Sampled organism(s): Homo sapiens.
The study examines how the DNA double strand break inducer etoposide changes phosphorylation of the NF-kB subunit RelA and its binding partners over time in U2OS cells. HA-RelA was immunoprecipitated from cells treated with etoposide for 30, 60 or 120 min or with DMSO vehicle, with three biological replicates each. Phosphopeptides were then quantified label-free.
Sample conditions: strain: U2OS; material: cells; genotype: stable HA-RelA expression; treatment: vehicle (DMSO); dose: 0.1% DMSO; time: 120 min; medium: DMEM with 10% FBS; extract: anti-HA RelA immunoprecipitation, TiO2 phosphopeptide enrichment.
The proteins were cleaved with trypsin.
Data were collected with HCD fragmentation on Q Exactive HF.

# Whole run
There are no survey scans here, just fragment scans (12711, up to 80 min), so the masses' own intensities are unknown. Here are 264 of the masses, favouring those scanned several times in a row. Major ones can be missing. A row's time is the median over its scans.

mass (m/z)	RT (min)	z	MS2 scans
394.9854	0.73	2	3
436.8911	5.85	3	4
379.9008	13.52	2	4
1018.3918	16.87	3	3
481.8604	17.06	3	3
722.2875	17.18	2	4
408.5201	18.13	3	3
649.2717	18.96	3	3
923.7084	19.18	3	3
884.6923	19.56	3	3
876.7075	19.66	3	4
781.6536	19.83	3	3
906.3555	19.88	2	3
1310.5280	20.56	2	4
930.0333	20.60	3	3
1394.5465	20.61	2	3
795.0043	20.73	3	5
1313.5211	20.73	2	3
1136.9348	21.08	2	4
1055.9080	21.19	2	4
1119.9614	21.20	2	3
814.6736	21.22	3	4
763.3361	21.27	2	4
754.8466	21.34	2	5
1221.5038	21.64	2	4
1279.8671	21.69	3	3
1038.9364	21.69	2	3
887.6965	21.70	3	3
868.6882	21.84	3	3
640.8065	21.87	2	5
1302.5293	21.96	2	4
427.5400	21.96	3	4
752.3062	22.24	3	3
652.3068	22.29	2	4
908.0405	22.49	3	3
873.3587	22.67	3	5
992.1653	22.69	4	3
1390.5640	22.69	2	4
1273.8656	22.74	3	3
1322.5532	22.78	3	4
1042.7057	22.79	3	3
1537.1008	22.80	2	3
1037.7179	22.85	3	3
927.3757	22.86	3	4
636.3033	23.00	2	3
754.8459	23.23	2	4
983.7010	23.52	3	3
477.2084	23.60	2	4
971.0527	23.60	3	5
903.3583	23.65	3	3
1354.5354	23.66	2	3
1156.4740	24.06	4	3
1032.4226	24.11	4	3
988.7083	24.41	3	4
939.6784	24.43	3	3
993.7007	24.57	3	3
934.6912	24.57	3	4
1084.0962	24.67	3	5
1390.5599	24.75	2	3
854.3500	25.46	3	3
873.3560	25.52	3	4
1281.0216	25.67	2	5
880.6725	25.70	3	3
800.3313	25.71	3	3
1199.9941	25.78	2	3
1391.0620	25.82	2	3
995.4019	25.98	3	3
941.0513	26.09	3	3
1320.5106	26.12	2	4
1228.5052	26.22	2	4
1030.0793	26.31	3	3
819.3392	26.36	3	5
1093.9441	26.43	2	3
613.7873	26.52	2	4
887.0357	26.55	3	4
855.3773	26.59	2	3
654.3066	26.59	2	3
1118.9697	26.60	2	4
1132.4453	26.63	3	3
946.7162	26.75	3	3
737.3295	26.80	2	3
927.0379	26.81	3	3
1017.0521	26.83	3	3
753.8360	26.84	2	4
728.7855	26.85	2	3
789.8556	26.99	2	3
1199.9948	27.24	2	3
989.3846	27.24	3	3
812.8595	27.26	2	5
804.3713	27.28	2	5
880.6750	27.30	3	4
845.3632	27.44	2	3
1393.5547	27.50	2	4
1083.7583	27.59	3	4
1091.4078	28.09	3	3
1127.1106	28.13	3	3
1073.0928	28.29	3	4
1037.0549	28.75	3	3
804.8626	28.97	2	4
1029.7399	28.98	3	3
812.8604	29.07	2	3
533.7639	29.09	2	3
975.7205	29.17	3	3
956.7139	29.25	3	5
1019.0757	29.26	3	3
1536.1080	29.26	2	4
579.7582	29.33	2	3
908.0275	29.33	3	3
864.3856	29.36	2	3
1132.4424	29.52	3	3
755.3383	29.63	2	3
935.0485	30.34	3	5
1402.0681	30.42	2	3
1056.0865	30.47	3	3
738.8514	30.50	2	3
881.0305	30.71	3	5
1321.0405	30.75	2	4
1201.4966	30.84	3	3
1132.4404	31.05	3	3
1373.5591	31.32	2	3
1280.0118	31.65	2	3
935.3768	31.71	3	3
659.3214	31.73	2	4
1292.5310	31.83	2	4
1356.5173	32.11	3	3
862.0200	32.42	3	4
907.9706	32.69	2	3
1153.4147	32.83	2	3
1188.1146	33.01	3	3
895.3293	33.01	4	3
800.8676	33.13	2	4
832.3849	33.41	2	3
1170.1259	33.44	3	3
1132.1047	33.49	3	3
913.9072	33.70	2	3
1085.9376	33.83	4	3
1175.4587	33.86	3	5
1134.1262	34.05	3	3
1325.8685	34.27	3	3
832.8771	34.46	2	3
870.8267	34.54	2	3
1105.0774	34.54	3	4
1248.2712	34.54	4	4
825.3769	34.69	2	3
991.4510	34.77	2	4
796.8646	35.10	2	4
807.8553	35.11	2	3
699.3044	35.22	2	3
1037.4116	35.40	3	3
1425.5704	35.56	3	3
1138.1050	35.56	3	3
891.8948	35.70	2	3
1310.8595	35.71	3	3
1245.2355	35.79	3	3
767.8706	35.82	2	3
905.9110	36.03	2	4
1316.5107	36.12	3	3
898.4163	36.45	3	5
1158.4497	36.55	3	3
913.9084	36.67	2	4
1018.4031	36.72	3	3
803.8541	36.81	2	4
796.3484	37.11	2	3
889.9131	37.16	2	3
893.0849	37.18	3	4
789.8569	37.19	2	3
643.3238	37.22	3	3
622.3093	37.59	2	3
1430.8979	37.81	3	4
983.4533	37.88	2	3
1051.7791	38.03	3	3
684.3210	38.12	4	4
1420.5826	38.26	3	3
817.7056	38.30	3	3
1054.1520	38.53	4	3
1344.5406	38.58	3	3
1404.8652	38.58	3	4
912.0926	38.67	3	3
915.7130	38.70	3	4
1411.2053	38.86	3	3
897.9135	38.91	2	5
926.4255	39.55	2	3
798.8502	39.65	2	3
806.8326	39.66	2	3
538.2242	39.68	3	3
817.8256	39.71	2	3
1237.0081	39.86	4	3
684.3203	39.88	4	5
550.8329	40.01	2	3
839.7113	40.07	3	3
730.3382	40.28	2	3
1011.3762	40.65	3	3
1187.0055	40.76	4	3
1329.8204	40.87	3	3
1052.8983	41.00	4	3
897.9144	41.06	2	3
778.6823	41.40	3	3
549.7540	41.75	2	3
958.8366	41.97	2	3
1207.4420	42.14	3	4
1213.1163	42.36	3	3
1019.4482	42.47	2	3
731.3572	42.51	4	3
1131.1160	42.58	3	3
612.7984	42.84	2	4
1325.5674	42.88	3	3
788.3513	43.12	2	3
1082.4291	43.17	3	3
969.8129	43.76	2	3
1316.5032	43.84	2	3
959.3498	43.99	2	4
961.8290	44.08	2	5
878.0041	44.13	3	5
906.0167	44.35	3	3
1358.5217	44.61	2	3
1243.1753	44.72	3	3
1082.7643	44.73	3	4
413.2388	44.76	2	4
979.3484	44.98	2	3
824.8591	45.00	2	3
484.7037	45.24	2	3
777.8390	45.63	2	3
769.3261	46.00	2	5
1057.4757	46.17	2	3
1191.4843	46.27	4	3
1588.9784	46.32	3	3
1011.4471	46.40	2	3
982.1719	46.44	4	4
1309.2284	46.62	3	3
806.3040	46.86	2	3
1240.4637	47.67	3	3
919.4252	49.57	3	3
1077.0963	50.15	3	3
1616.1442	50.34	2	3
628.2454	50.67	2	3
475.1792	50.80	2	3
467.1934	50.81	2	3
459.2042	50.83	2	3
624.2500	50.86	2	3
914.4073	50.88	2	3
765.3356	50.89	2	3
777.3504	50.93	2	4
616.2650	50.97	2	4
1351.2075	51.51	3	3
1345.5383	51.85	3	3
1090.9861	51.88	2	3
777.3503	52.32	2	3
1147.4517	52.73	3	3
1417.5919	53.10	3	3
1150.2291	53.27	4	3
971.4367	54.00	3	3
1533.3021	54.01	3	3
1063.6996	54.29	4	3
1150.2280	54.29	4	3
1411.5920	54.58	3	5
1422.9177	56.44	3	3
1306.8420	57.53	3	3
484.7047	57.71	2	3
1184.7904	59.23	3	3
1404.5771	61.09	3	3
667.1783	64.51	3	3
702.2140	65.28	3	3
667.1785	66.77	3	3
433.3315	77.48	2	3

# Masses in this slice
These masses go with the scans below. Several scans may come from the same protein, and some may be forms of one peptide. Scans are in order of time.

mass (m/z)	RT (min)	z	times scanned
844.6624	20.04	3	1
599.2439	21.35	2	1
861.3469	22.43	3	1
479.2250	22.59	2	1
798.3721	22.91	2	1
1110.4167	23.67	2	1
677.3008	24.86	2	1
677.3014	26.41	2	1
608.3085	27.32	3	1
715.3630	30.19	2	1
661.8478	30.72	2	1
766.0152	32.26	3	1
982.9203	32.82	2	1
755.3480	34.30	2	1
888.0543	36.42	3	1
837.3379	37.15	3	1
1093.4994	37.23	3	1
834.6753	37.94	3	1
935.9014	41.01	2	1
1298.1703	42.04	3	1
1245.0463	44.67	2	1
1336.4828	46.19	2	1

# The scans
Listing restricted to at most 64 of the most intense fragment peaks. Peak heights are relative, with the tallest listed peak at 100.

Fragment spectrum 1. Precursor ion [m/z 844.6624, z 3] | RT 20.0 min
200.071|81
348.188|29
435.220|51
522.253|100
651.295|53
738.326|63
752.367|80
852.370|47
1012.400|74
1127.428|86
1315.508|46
Matched peaks: {"348.188": "y4", "435.220": "y5 +S", "522.253": "y6 +S", "651.295": "y7 +E", "738.326": "y8 +S", "852.370": "y9 +N", "1012.400": "y10 +C[Carbamidomethyl]", "1127.428": "y11 +D", "1315.508": "y13 +ST"}
Rank 1: GGGAGGNSDSDNLDSTDC[Carbamidomethyl]NSESSSGGK
Assignment confidence: 90%
Source protein: Ankyrin repeat and KH domain-containing protein 1 (ANKHD1, Q8IWZ3)

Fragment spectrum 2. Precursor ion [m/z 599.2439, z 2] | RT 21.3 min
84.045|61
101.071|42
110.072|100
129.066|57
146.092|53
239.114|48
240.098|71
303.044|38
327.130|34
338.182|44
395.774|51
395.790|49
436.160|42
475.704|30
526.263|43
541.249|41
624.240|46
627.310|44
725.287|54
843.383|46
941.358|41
Matched peaks: {"436.160": "y3 +HS[Phospho]I", "624.240": "y5 +ST", "725.287": "y6 +T", "941.358": "y8 +SE", "338.182": "y3-H3PO4", "526.263": "y5-H3PO4", "627.310": "y6-H3PO4", "843.383": "y8-H3PO4", "239.114": "b2-H2O", "240.098": "b2-NH3", "327.130": "b3-NH3", "101.071": "a1", "84.045": "imm E-H2O", "110.072": "imm H"}
Rank 1: QQSETSTHS[Phospho]I
Assignment confidence: 85%
Source protein: Ras GTPase-activating protein 3 (RASA3, Q14644)

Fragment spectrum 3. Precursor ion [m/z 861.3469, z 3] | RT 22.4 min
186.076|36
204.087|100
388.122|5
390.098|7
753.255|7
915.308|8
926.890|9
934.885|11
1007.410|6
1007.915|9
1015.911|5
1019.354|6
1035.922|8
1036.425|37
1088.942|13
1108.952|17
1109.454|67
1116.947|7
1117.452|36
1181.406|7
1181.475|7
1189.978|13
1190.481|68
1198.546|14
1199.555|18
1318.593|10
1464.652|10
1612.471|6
Matched peaks: none made
Rank 1: no peptide assigned

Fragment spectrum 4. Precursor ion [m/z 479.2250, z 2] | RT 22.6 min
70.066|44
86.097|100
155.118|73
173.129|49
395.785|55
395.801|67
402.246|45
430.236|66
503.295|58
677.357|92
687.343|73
Matched peaks: {"402.246": "y3 +VQR", "503.295": "y4 +T", "677.357": "y6 +SS", "430.236": "precursor-H3PO4++", "86.097": "imm L/I"}
Rank 1: S[Phospho]ISSTVQR
Assignment confidence: 90%
Source protein: Inactive rhomboid protein 2 (RHBDF2, Q6PJF5)

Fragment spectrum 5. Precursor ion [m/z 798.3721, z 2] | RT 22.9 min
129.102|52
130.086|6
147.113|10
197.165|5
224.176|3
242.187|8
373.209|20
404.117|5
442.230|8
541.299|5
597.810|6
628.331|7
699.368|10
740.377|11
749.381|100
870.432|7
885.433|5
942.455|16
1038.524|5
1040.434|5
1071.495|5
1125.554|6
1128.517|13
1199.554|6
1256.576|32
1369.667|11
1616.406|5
Matched peaks: {"147.113": "y1 +K", "373.209": "y3 +PE", "1040.434": "y10", "242.187": "b2 +KL", "870.432": "b10", "129.102": "y1-H2O", "130.086": "y1-NH3", "442.230": "y4-H3PO4", "541.299": "y5-H3PO4", "628.331": "y6-H3PO4", "699.368": "y7-H3PO4", "885.433": "y9-H3PO4", "942.455": "y10-H3PO4", "1071.495": "y11-H3PO4", "1128.517": "y12-H3PO4", "1199.554": "y13-H3PO4", "1256.576": "y14-H3PO4", "1369.667": "y15-H3PO4", "224.176": "b2-H2O", "1038.524": "b12-H2O", "1125.554": "b13-H3PO4", "749.381": "precursor-H3PO4++"}
Rank 1: KLGAGEGGEASVS[Phospho]PEK
Assignment confidence: 98%
Source protein: Treacle protein (TCOF1, Q13428)

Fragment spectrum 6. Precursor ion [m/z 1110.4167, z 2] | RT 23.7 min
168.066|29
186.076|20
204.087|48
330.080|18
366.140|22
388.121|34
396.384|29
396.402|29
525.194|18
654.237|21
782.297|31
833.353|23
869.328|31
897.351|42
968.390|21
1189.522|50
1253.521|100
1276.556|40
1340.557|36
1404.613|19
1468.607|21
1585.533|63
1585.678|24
Matched peaks: {"897.351": "y7", "968.390": "y8 +A", "1253.521": "y11 +PST", "1340.557": "y12 +S", "1468.607": "y14 +GA", "833.353": "y7-CH4SO", "1189.522": "y11-CH4SO", "1276.556": "y12-CH4SO", "1404.613": "y14-CH4SO", "525.194": "b6-H3PO4", "654.237": "b7-H3PO4", "782.297": "b9-H3PO4", "869.328": "b10-H3PO4"}
Rank 1: DEGGS[Phospho]PEGASPSTASEM[Oxidation]EEEK
Assignment confidence: 90%
Source protein: Patatin-like phospholipase domain-containing protein 6 (PNPLA6, Q8IY17)

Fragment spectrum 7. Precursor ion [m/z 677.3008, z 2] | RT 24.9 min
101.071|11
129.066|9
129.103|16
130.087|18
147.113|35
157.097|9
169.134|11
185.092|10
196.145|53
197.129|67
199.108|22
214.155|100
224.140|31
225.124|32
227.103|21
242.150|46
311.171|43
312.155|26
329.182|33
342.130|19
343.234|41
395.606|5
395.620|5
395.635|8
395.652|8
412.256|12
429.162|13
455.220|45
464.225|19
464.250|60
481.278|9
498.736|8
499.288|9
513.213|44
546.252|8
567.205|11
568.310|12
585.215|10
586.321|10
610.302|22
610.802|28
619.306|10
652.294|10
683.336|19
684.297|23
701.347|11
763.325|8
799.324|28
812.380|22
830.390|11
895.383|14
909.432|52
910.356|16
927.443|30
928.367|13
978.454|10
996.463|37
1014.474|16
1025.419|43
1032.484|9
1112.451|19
Matched peaks: {"147.113": "y1 +K", "343.234": "y3 +PV", "684.297": "y6 +SSS[Phospho]", "799.324": "y7 +D", "928.367": "y8 +E", "1025.419": "y9 +P", "513.213": "y9++", "1112.451": "y10 +S", "242.150": "b2 +QL", "329.182": "b3 +S", "129.103": "y1-H2O", "130.087": "y1-NH3", "412.256": "y4-H3PO4", "499.288": "y5-H3PO4", "586.321": "y6-H3PO4", "701.347": "y7-H3PO4", "830.390": "y8-H3PO4", "910.356": "y8-H2O", "927.443": "y9-H3PO4", "464.225": "y9-H3PO4++", "1014.474": "y10-H3PO4", "224.140": "b2-H2O", "225.124": "b2-NH3", "311.171": "b3-H2O", "312.155": "b3-NH3", "652.294": "b6-H2O", "101.071": "a1", "214.155": "a2", "157.097": "internal SP-CO", "169.134": "internal PV-CO", "185.092": "internal SP", "197.129": "internal PV", "199.108": "internal PE-CO", "227.103": "internal PE", "342.130": "internal PED", "429.162": "internal SPED"}
Rank 1: QLSPEDSSS[Phospho]PVK
Assignment confidence: 90%
Lower-ranked matches: QLSPEDSS[Phospho]SPVK - 5%
The site of the modification is ambiguous.
Source protein: Structure-specific endonuclease subunit EME1 (EME1, Q96AY2)

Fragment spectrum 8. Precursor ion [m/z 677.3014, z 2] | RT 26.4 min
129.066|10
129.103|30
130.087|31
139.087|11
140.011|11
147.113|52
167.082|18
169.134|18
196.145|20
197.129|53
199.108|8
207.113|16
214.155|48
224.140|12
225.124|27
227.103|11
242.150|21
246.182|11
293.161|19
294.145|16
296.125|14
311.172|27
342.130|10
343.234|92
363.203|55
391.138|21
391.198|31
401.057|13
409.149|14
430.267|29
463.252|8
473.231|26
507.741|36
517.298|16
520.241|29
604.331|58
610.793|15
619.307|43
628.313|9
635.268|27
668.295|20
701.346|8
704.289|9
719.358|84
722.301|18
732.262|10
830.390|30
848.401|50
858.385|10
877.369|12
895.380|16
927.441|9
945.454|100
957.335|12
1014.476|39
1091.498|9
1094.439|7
Same precursor as scan 7, but 2 min later. A modification may sit on another residue here, which would move the fragments between the two sites. Shared peaks include that scan's b2, y1 and y3.
Matched peaks: {"147.113": "y1 +K", "246.182": "y2 +V", "343.234": "y3 +P", "430.267": "y4 +S", "517.298": "y5 +S", "604.331": "y6 +S", "719.358": "y7 +D", "848.401": "y8 +E", "945.454": "y9 +P", "473.231": "y9++", "242.150": "b2 +QL", "409.149": "b3 +S[Phospho]", "129.103": "y1-H2O", "130.087": "y1-NH3", "701.346": "y7-H2O", "830.390": "y8-H2O", "927.441": "y9-H2O", "1014.476": "y10-H3PO4", "1094.439": "y10-H2O", "507.741": "y10-H3PO4++", "224.140": "b2-H2O", "225.124": "b2-NH3", "311.172": "b3-H3PO4", "391.138": "b3-H2O", "732.262": "b6-H2O", "214.155": "a2", "628.313": "precursor-H3PO4++", "668.295": "precursor-H2O++", "169.134": "internal PV-CO", "197.129": "internal PV", "199.108": "internal PE-CO", "227.103": "internal PE", "342.130": "internal PED"}
Rank 1: QLS[Phospho]PEDSSSPVK
Assignment confidence: 99%
Source protein: Structure-specific endonuclease subunit EME1 (EME1, Q96AY2)

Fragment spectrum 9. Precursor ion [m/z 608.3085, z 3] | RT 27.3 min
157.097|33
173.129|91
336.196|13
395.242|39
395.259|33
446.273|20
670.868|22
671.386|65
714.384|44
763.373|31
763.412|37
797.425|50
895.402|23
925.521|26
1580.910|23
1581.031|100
Matched peaks: {"446.273": "y4", "671.386": "y6 +PQ", "336.196": "y6++", "895.402": "y8 +GS[Phospho]", "763.373": "y14++", "797.425": "y8-H3PO4", "925.521": "y9-H3PO4", "670.868": "y13-H3PO4++", "714.384": "y14-H3PO4++", "173.129": "a2"}
Rank 1: SLPSSSQLKGS[Phospho]PQAISR
Assignment confidence: 90%
Source protein: Protein ELYS (AHCTF1, Q8WYP5)

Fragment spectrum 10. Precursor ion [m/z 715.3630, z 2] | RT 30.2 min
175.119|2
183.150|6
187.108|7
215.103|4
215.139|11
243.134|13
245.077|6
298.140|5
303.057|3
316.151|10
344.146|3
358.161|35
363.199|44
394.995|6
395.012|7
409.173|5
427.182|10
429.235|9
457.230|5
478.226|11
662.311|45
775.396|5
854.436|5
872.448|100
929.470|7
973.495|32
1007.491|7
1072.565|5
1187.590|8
Matched peaks: {"175.119": "y1 +R", "363.199": "y3 +ST", "478.226": "y4 +D", "662.311": "y6 +PS", "775.396": "y7 +I", "872.448": "y8 +P", "973.495": "y9 +T", "1072.565": "y10 +V", "1187.590": "y11 +D", "243.134": "b2 +IE", "358.161": "b3 +D", "457.230": "b4 +V", "854.436": "y8-H2O", "215.139": "a2", "429.235": "a4", "187.108": "internal DV-CO", "215.103": "internal DV", "245.077": "internal ED", "298.140": "internal DVT-H2O", "316.151": "internal DVT", "344.146": "internal EDV"}
Rank 1: IEDVTPIPSDSTR
Assignment confidence: 99%
Source protein: Small ribosomal subunit protein uS11 (RPS14, P62263)

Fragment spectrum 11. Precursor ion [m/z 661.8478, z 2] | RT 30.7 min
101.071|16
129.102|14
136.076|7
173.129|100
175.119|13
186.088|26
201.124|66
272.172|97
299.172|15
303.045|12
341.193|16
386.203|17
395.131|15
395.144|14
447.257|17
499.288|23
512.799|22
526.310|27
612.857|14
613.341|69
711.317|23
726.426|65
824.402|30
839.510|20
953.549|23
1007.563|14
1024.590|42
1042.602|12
Matched peaks: {"175.119": "y1 +R", "272.172": "y2 +P", "711.317": "y6", "824.402": "y7 +L", "201.124": "b2 +TV", "386.203": "b4 +AN", "499.288": "b5 +L", "341.193": "y3-H3PO4", "526.310": "y5-H3PO4", "613.341": "y6-H3PO4", "726.426": "y7-H3PO4", "839.510": "y8-H3PO4", "1024.590": "y10-H3PO4", "512.799": "y10-H3PO4++", "953.549": "b10-H3PO4", "173.129": "a2", "612.857": "precursor-H3PO4++", "186.088": "internal AN", "299.172": "internal ANL"}
Rank 1: TVANLLSGKS[Phospho]PR
Assignment confidence: 99%
Source protein: Treacle protein (TCOF1, Q13428)

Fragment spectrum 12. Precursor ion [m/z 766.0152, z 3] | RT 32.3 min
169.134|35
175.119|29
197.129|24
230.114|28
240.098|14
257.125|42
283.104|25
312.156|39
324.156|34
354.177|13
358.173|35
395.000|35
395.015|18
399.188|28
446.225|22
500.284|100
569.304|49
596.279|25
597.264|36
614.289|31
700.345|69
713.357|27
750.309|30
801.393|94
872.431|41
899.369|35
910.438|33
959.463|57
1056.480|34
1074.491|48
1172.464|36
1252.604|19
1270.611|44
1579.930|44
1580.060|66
Matched peaks: {"175.119": "y1 +R", "500.284": "y4 +PVE", "899.369": "y7 +TMS[Phospho]", "1172.464": "y10 +DSA", "257.125": "b2 +QQ", "358.173": "b3 +T", "614.289": "b5 +QQ", "713.357": "b6 +V", "569.304": "y5-H3PO4", "700.345": "y6-H3PO4", "801.393": "y7-H3PO4", "872.431": "y8-H3PO4", "959.463": "y9-H3PO4", "1074.491": "y10-H3PO4", "1270.611": "y12-H3PO4", "240.098": "b2-NH3", "596.279": "b5-H2O", "597.264": "b5-NH3", "910.438": "b8-H2O", "169.134": "internal PV-CO", "197.129": "internal PV", "230.114": "internal QT", "312.156": "internal PVD", "399.188": "internal SPVD"}
Rank 1: QQTQQVQSPVDSATMS[Phospho]PVER
Assignment confidence: 99%
Source protein: Ras GTPase-activating protein nGAP (RASAL2, Q9UJF2)

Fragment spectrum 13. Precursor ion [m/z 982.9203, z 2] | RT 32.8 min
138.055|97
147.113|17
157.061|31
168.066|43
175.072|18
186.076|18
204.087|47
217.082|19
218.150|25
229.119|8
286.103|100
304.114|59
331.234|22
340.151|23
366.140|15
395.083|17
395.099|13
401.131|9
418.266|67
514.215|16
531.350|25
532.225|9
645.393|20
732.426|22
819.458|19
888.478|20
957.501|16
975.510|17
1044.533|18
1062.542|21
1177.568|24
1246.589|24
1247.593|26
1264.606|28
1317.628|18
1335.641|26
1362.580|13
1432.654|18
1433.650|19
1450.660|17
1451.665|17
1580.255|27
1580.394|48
Matched peaks: {"147.113": "y1 +K", "218.150": "y2 +A", "331.234": "y3 +L", "418.266": "y4 +S", "531.350": "y5 +L", "645.393": "y6 +N", "732.426": "y7 +S", "819.458": "y8 +S", "1362.580": "y13", "175.072": "b2 +SS", "304.114": "b3 +E", "532.225": "b5 +LD", "888.478": "y9-H3PO4", "975.510": "y10-H3PO4", "1062.542": "y11-H3PO4", "1177.568": "y12-H3PO4", "1264.606": "y13-H3PO4", "1335.641": "y14-H3PO4", "1450.660": "y15-H3PO4", "157.061": "b2-H2O", "286.103": "b3-H2O", "514.215": "b5-H2O", "217.082": "internal SE", "229.119": "internal LD", "1451.665": "y15-H3PO4 iso1"}
Rank 1: SSELDASDSSS[Phospho]SSNLSLAK
Assignment confidence: 70%
Lower-ranked matches: SSELDASDSS[Phospho]SSSNLSLAK - 20%; SSELDASDS[Phospho]SSSSNLSLAK - 5%
The site of the modification is ambiguous.
Source protein: MAP/microtubule affinity-regulating kinase 3 (MARK3, P27448)

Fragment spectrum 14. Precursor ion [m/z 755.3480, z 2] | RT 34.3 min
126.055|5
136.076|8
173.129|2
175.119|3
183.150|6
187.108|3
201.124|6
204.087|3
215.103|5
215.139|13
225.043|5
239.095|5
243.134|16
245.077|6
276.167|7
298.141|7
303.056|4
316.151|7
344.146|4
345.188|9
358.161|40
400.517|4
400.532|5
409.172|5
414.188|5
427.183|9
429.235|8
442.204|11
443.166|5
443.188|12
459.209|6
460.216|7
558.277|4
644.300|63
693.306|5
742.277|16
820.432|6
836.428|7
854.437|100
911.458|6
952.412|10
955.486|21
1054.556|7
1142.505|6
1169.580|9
Compared with scan 10, this peptide measures about 79.97 Da heavier. Recurring here: scan 10's b2, b3 and y1. Shifted by that mass: that scan's y3 to 443.166, y6 to 742.277, y8 to 952.412.
Matched peaks: {"175.119": "y1 +R", "276.167": "y2 +T", "443.166": "y3 +S[Phospho]", "742.277": "y6 +PSD", "952.412": "y8 +PI", "243.134": "b2 +IE", "358.161": "b3 +D", "558.277": "b5 +VT", "345.188": "y3-H3PO4", "460.216": "y4-H3PO4", "644.300": "y6-H3PO4", "854.437": "y8-H3PO4", "955.486": "y9-H3PO4", "1054.556": "y10-H3PO4", "1169.580": "y11-H3PO4", "215.139": "a2", "173.129": "internal VT-CO", "187.108": "internal DV-CO", "201.124": "internal VT", "215.103": "internal DV", "245.077": "internal ED", "298.141": "internal DVT-H2O", "316.151": "internal DVT", "344.146": "internal EDV"}
Rank 1: IEDVTPIPSDS[Phospho]TR
Assignment confidence: 95%
Source protein: Small ribosomal subunit protein uS11 (RPS14, P62263)

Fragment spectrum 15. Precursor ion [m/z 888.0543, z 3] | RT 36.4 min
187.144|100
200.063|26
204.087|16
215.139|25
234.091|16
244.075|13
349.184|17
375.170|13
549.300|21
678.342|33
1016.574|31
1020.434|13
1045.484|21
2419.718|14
Matched peaks: {"349.184": "y3 +SSR", "549.300": "y5 +TV", "678.342": "y6 +E", "1016.574": "y9 +PIK", "1020.434": "y18++", "215.139": "b2 +TI", "375.170": "b3 +C[Carbamidomethyl]", "187.144": "a2"}
Rank 1: TIC[Carbamidomethyl]TFDSSGFESM[Oxidation]S[Phospho]PIKETVSSR
Assignment confidence: 50%
Lower-ranked matches: TIC[Carbamidomethyl]TFDSSGFES[Phospho]M[Oxidation]SPIKETVSSR - 15%; TIC[Carbamidomethyl]TFDS[Phospho]SGFESM[Oxidation]SPIKETVSSR - 10%; TIC[Carbamidomethyl]TFDSS[Phospho]GFESM[Oxidation]SPIKETVSSR - 10%
The site of the modification is ambiguous.
Source protein: Cell division cycle-associated protein 2 (CDCA2, Q69YH5)

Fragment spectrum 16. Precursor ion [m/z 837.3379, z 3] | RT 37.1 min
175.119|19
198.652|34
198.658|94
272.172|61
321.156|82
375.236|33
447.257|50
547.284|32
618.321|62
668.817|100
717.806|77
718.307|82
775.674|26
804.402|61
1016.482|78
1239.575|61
Matched peaks: {"175.119": "y1 +R", "375.236": "y3 +VT", "547.284": "y5 +GD", "618.321": "y6 +A", "804.402": "y7 +W", "1016.482": "y9 +PD", "717.806": "y13++", "1239.575": "y12-H3PO4", "668.817": "y13-H3PO4++", "718.307": "y13++ iso1"}
Rank 1: MGAQQDDGSDAPPGS[Phospho]PDWAGDVTR
Assignment confidence: 90%
Source protein: Rho guanine nucleotide exchange factor 17 (ARHGEF17, Q96PE2)

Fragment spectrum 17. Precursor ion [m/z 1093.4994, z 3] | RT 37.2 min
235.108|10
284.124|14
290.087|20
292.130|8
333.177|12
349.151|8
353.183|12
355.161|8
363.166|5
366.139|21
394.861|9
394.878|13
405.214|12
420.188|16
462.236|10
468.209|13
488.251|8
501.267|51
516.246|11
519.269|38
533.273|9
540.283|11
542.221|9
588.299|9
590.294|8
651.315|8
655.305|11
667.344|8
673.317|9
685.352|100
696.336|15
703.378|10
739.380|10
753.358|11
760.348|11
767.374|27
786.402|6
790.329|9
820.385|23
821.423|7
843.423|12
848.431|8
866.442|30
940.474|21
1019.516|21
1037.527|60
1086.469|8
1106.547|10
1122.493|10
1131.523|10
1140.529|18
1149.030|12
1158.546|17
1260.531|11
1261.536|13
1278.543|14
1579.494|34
Matched peaks: {"333.177": "y3 +DAK", "501.267": "y5 +PA", "588.299": "y6 +S", "685.352": "y7 +P", "786.402": "y8 +T", "843.423": "y9 +G", "940.474": "y10 +P", "1037.527": "y11 +P", "519.269": "y11++", "1086.469": "y23++", "235.108": "b2 +AY", "405.214": "b4 +LG", "696.336": "b6 +YQ", "767.374": "b7 +A", "866.442": "b8 +V", "667.344": "y7-H2O", "1019.516": "y11-H2O", "1106.547": "y12-H3PO4", "848.431": "b8-H2O", "739.380": "a7", "284.124": "internal PAD", "292.130": "internal YQ", "349.151": "internal GYQ", "353.183": "internal PPGT", "355.161": "internal PADA", "363.166": "internal YQA", "420.188": "internal GYQA", "462.236": "internal LGYQ", "468.209": "internal PSPAD"}
Rank 1: AYLGYQAVPSGSSGSLSTSSSSS[Phospho]PPGTPSPADAK
Assignment confidence: 45%
Lower-ranked matches: AYLGYQAVPSGSSGSLSTSSS[Phospho]SSPPGTPSPADAK - 10%; AYLGYQAVPSGSSGSLSTSS[Phospho]SSSPPGTPSPADAK - 5%; AYLGYQAVPSGSSGSLSTS[Phospho]SSSSPPGTPSPADAK - 5%
The site of the modification is ambiguous.
Source protein: CCAAT/enhancer-binding protein beta (CEBPB, P17676), if the peptide is right

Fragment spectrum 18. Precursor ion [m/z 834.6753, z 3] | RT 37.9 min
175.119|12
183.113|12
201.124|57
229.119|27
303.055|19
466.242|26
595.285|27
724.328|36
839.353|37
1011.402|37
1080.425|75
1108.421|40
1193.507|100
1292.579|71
Matched peaks: {"175.119": "y1 +R", "466.242": "y3 +YQ", "595.285": "y4 +E", "724.328": "y5 +E", "839.353": "y6 +D", "1011.402": "y8 +GD", "229.119": "b2 +EV", "1080.425": "y9-H3PO4", "1292.579": "y11-H3PO4", "1193.507": "b11-H2O", "201.124": "a2"}
Rank 1: EVFSSC[Carbamidomethyl]SSEVVLS[Phospho]GDDEEYQR
Assignment confidence: 90%
Source protein: Neuroblast differentiation-associated protein AHNAK (AHNAK, Q09666)

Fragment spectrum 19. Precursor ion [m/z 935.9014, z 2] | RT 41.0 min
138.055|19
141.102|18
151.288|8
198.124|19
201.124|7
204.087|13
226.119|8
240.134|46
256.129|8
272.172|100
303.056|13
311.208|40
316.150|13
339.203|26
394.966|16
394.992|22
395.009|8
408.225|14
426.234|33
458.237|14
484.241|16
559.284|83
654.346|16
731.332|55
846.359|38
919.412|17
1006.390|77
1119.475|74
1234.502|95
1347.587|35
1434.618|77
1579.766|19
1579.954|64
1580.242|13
Matched peaks: {"272.172": "y2 +PR", "458.237": "y4 +GE", "559.284": "y5 +T", "731.332": "y7 +GD", "846.359": "y8 +D", "1006.390": "y9 +C[Carbamidomethyl]", "1119.475": "y10 +L", "1234.502": "y11 +D", "1347.587": "y12 +L", "1434.618": "y13 +S", "240.134": "b3-H3PO4", "339.203": "b4-H3PO4", "426.234": "b5-H3PO4", "654.346": "b7-H3PO4", "201.124": "internal SL", "316.150": "internal SLD"}
Rank 1: LGS[Phospho]VSLDLC[Carbamidomethyl]DGDTGEPR
Assignment confidence: 98%
Source protein: eEF1A lysine and N-terminal methyltransferase (METTL13, Q8N6R0)

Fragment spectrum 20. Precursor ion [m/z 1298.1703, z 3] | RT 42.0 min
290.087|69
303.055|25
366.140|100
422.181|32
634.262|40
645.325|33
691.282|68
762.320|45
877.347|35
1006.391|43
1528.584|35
Matched peaks: {"422.181": "y3 +C[Carbamidomethyl]SR", "634.262": "y5 +PD", "691.282": "y6 +G", "762.320": "y7 +A", "877.347": "y8 +D", "1006.391": "y9 +E", "1528.584": "y13"}
Rank 1: IEPPTS[Phospho]YVSDGC[Carbamidomethyl]ADGEESDC[Carbamidomethyl]LTEYEEDAGPDC[Carbamidomethyl]SR selected as M+2
Assignment confidence: 15%
Lower-ranked matches: IEPPTSYVS[Phospho]DGC[Carbamidomethyl]ADGEESDC[Carbamidomethyl]LTEYEEDAGPDC[Carbamidomethyl]SR selected as M+2 - 15%; IEPPTSYVSDGC[Carbamidomethyl]ADGEES[Phospho]DC[Carbamidomethyl]LTEYEEDAGPDC[Carbamidomethyl]SR selected as M+2 - 10%; IEPPTSY[Phospho]VSDGC[Carbamidomethyl]ADGEESDC[Carbamidomethyl]LTEYEEDAGPDC[Carbamidomethyl]SR selected as M+2 - 10%
The site of the modification is ambiguous.
Source protein: Patatin-like phospholipase domain-containing protein 6 (PNPLA6, Q8IY17), if the peptide is right

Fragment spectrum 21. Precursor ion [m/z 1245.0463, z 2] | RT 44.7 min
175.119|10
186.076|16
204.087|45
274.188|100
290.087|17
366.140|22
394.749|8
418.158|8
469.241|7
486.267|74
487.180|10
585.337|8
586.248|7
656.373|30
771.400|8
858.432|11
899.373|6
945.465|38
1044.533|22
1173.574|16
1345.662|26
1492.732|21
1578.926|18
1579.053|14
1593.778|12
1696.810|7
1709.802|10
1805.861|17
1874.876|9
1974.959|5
Matched peaks: {"175.119": "y1 +R", "274.188": "y2 +V", "486.267": "y4 +PD", "585.337": "y5 +V", "656.373": "y6 +A", "771.400": "y7 +D", "858.432": "y8 +S", "945.465": "y9 +S", "1044.533": "y10 +V", "1173.574": "y11 +E", "1345.662": "y13 +TA", "1492.732": "y14 +F", "1593.778": "y15 +T", "1805.861": "y17 +PD", "418.158": "b5", "469.241": "y4-NH3", "1874.876": "y18-H3PO4", "586.248": "b7-H3PO4", "899.373": "b10-H3PO4"}
Rank 1: GSSDAVS[Phospho]PDTFTAEVSSDAVPDVR
Assignment confidence: 98%
Source protein: Cell division cycle-associated protein 2 (CDCA2, Q69YH5)

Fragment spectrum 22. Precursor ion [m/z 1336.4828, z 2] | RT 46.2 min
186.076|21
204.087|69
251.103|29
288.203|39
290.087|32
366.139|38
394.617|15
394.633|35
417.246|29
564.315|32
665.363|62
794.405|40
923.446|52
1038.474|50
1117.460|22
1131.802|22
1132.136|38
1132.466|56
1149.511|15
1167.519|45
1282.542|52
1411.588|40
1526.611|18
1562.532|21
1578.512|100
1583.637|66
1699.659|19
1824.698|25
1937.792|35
Matched peaks: {"288.203": "y2 +LR", "417.246": "y3 +E", "564.315": "y4 +F", "665.363": "y5 +T", "794.405": "y6 +E", "923.446": "y7 +E", "1038.474": "y8 +D", "1167.519": "y9 +E", "1282.542": "y10 +D", "1411.588": "y11 +E", "1526.611": "y12 +D", "1583.637": "y13 +G", "1149.511": "y9-H2O", "1824.698": "y16-H3PO4", "1937.792": "y17-H3PO4", "251.103": "a2"}
Rank 1: DYGDGELS[Phospho]GDGDEDEDEETFELR
Assignment confidence: 90%
Source protein: Pleckstrin homology domain-containing family H member 3 (PLEKHH3, Q7Z736)

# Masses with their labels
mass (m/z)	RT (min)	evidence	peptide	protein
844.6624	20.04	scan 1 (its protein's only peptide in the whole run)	GGGAGGNSDSDNLDSTDC[Carbamidomethyl]NSESSSGGK	ANKHD1 (rests on one peptide)
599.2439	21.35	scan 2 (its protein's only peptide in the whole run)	QQSETSTHS[Phospho]I	RASA3 (rests on one peptide)
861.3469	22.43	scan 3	not assigned	-
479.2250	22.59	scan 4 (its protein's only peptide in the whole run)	S[Phospho]ISSTVQR	RHBDF2 (rests on one peptide)
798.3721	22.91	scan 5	KLGAGEGGEASVS[Phospho]PEK	TCOF1
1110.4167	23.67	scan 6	DEGGS[Phospho]PEGASPSTASEM[Oxidation]EEEK	PNPLA6
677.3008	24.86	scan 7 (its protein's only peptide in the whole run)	QLSPEDSSS[Phospho]PVK (site uncertain)	EME1 (rests on one peptide)
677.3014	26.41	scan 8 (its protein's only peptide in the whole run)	QLS[Phospho]PEDSSSPVK	EME1 (rests on one peptide)
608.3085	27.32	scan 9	SLPSSSQLKGS[Phospho]PQAISR	AHCTF1
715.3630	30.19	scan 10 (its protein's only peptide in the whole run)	IEDVTPIPSDSTR	RPS14 (rests on one peptide)
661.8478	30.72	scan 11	TVANLLSGKS[Phospho]PR	TCOF1
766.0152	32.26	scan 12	QQTQQVQSPVDSATMS[Phospho]PVER	RASAL2
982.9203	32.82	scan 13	SSELDASDSSS[Phospho]SSNLSLAK (site uncertain)	MARK3
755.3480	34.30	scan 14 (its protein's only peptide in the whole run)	IEDVTPIPSDS[Phospho]TR	RPS14 (rests on one peptide)
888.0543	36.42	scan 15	TIC[Carbamidomethyl]TFDSSGFESM[Oxidation]S[Phospho]PIKETVSSR (site uncertain)	CDCA2
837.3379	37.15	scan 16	MGAQQDDGSDAPPGS[Phospho]PDWAGDVTR	ARHGEF17
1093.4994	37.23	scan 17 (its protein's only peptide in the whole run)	AYLGYQAVPSGSSGSLSTSSSSS[Phospho]PPGTPSPADAK (only a guess)	CEBPB, if the peptide is right (rests on one peptide)
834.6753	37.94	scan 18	EVFSSC[Carbamidomethyl]SSEVVLS[Phospho]GDDEEYQR	AHNAK
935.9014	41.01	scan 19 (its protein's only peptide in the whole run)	LGS[Phospho]VSLDLC[Carbamidomethyl]DGDTGEPR	METTL13 (rests on one peptide)
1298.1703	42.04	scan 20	IEPPTS[Phospho]YVSDGC[Carbamidomethyl]ADGEESDC[Carbamidomethyl]LTEYEEDAGPDC[Carbamidomethyl]SR selected as M+2 (only a guess)	PNPLA6, if the peptide is right
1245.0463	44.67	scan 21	GSSDAVS[Phospho]PDTFTAEVSSDAVPDVR	CDCA2
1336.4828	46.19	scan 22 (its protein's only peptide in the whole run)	DYGDGELS[Phospho]GDGDEDEDEETFELR	PLEKHH3 (rests on one peptide)

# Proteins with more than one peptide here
- Scans 5 and 11: 2 peptides of Treacle protein (TCOF1, Q13428). These scans cover residues 147-158 and 1366-1381 of its 1488 residues.
- Scans 15 and 21: 2 peptides of Cell division cycle-associated protein 2 (CDCA2, Q69YH5). These scans cover residues 285-308 and 923-945 of its 1023 residues.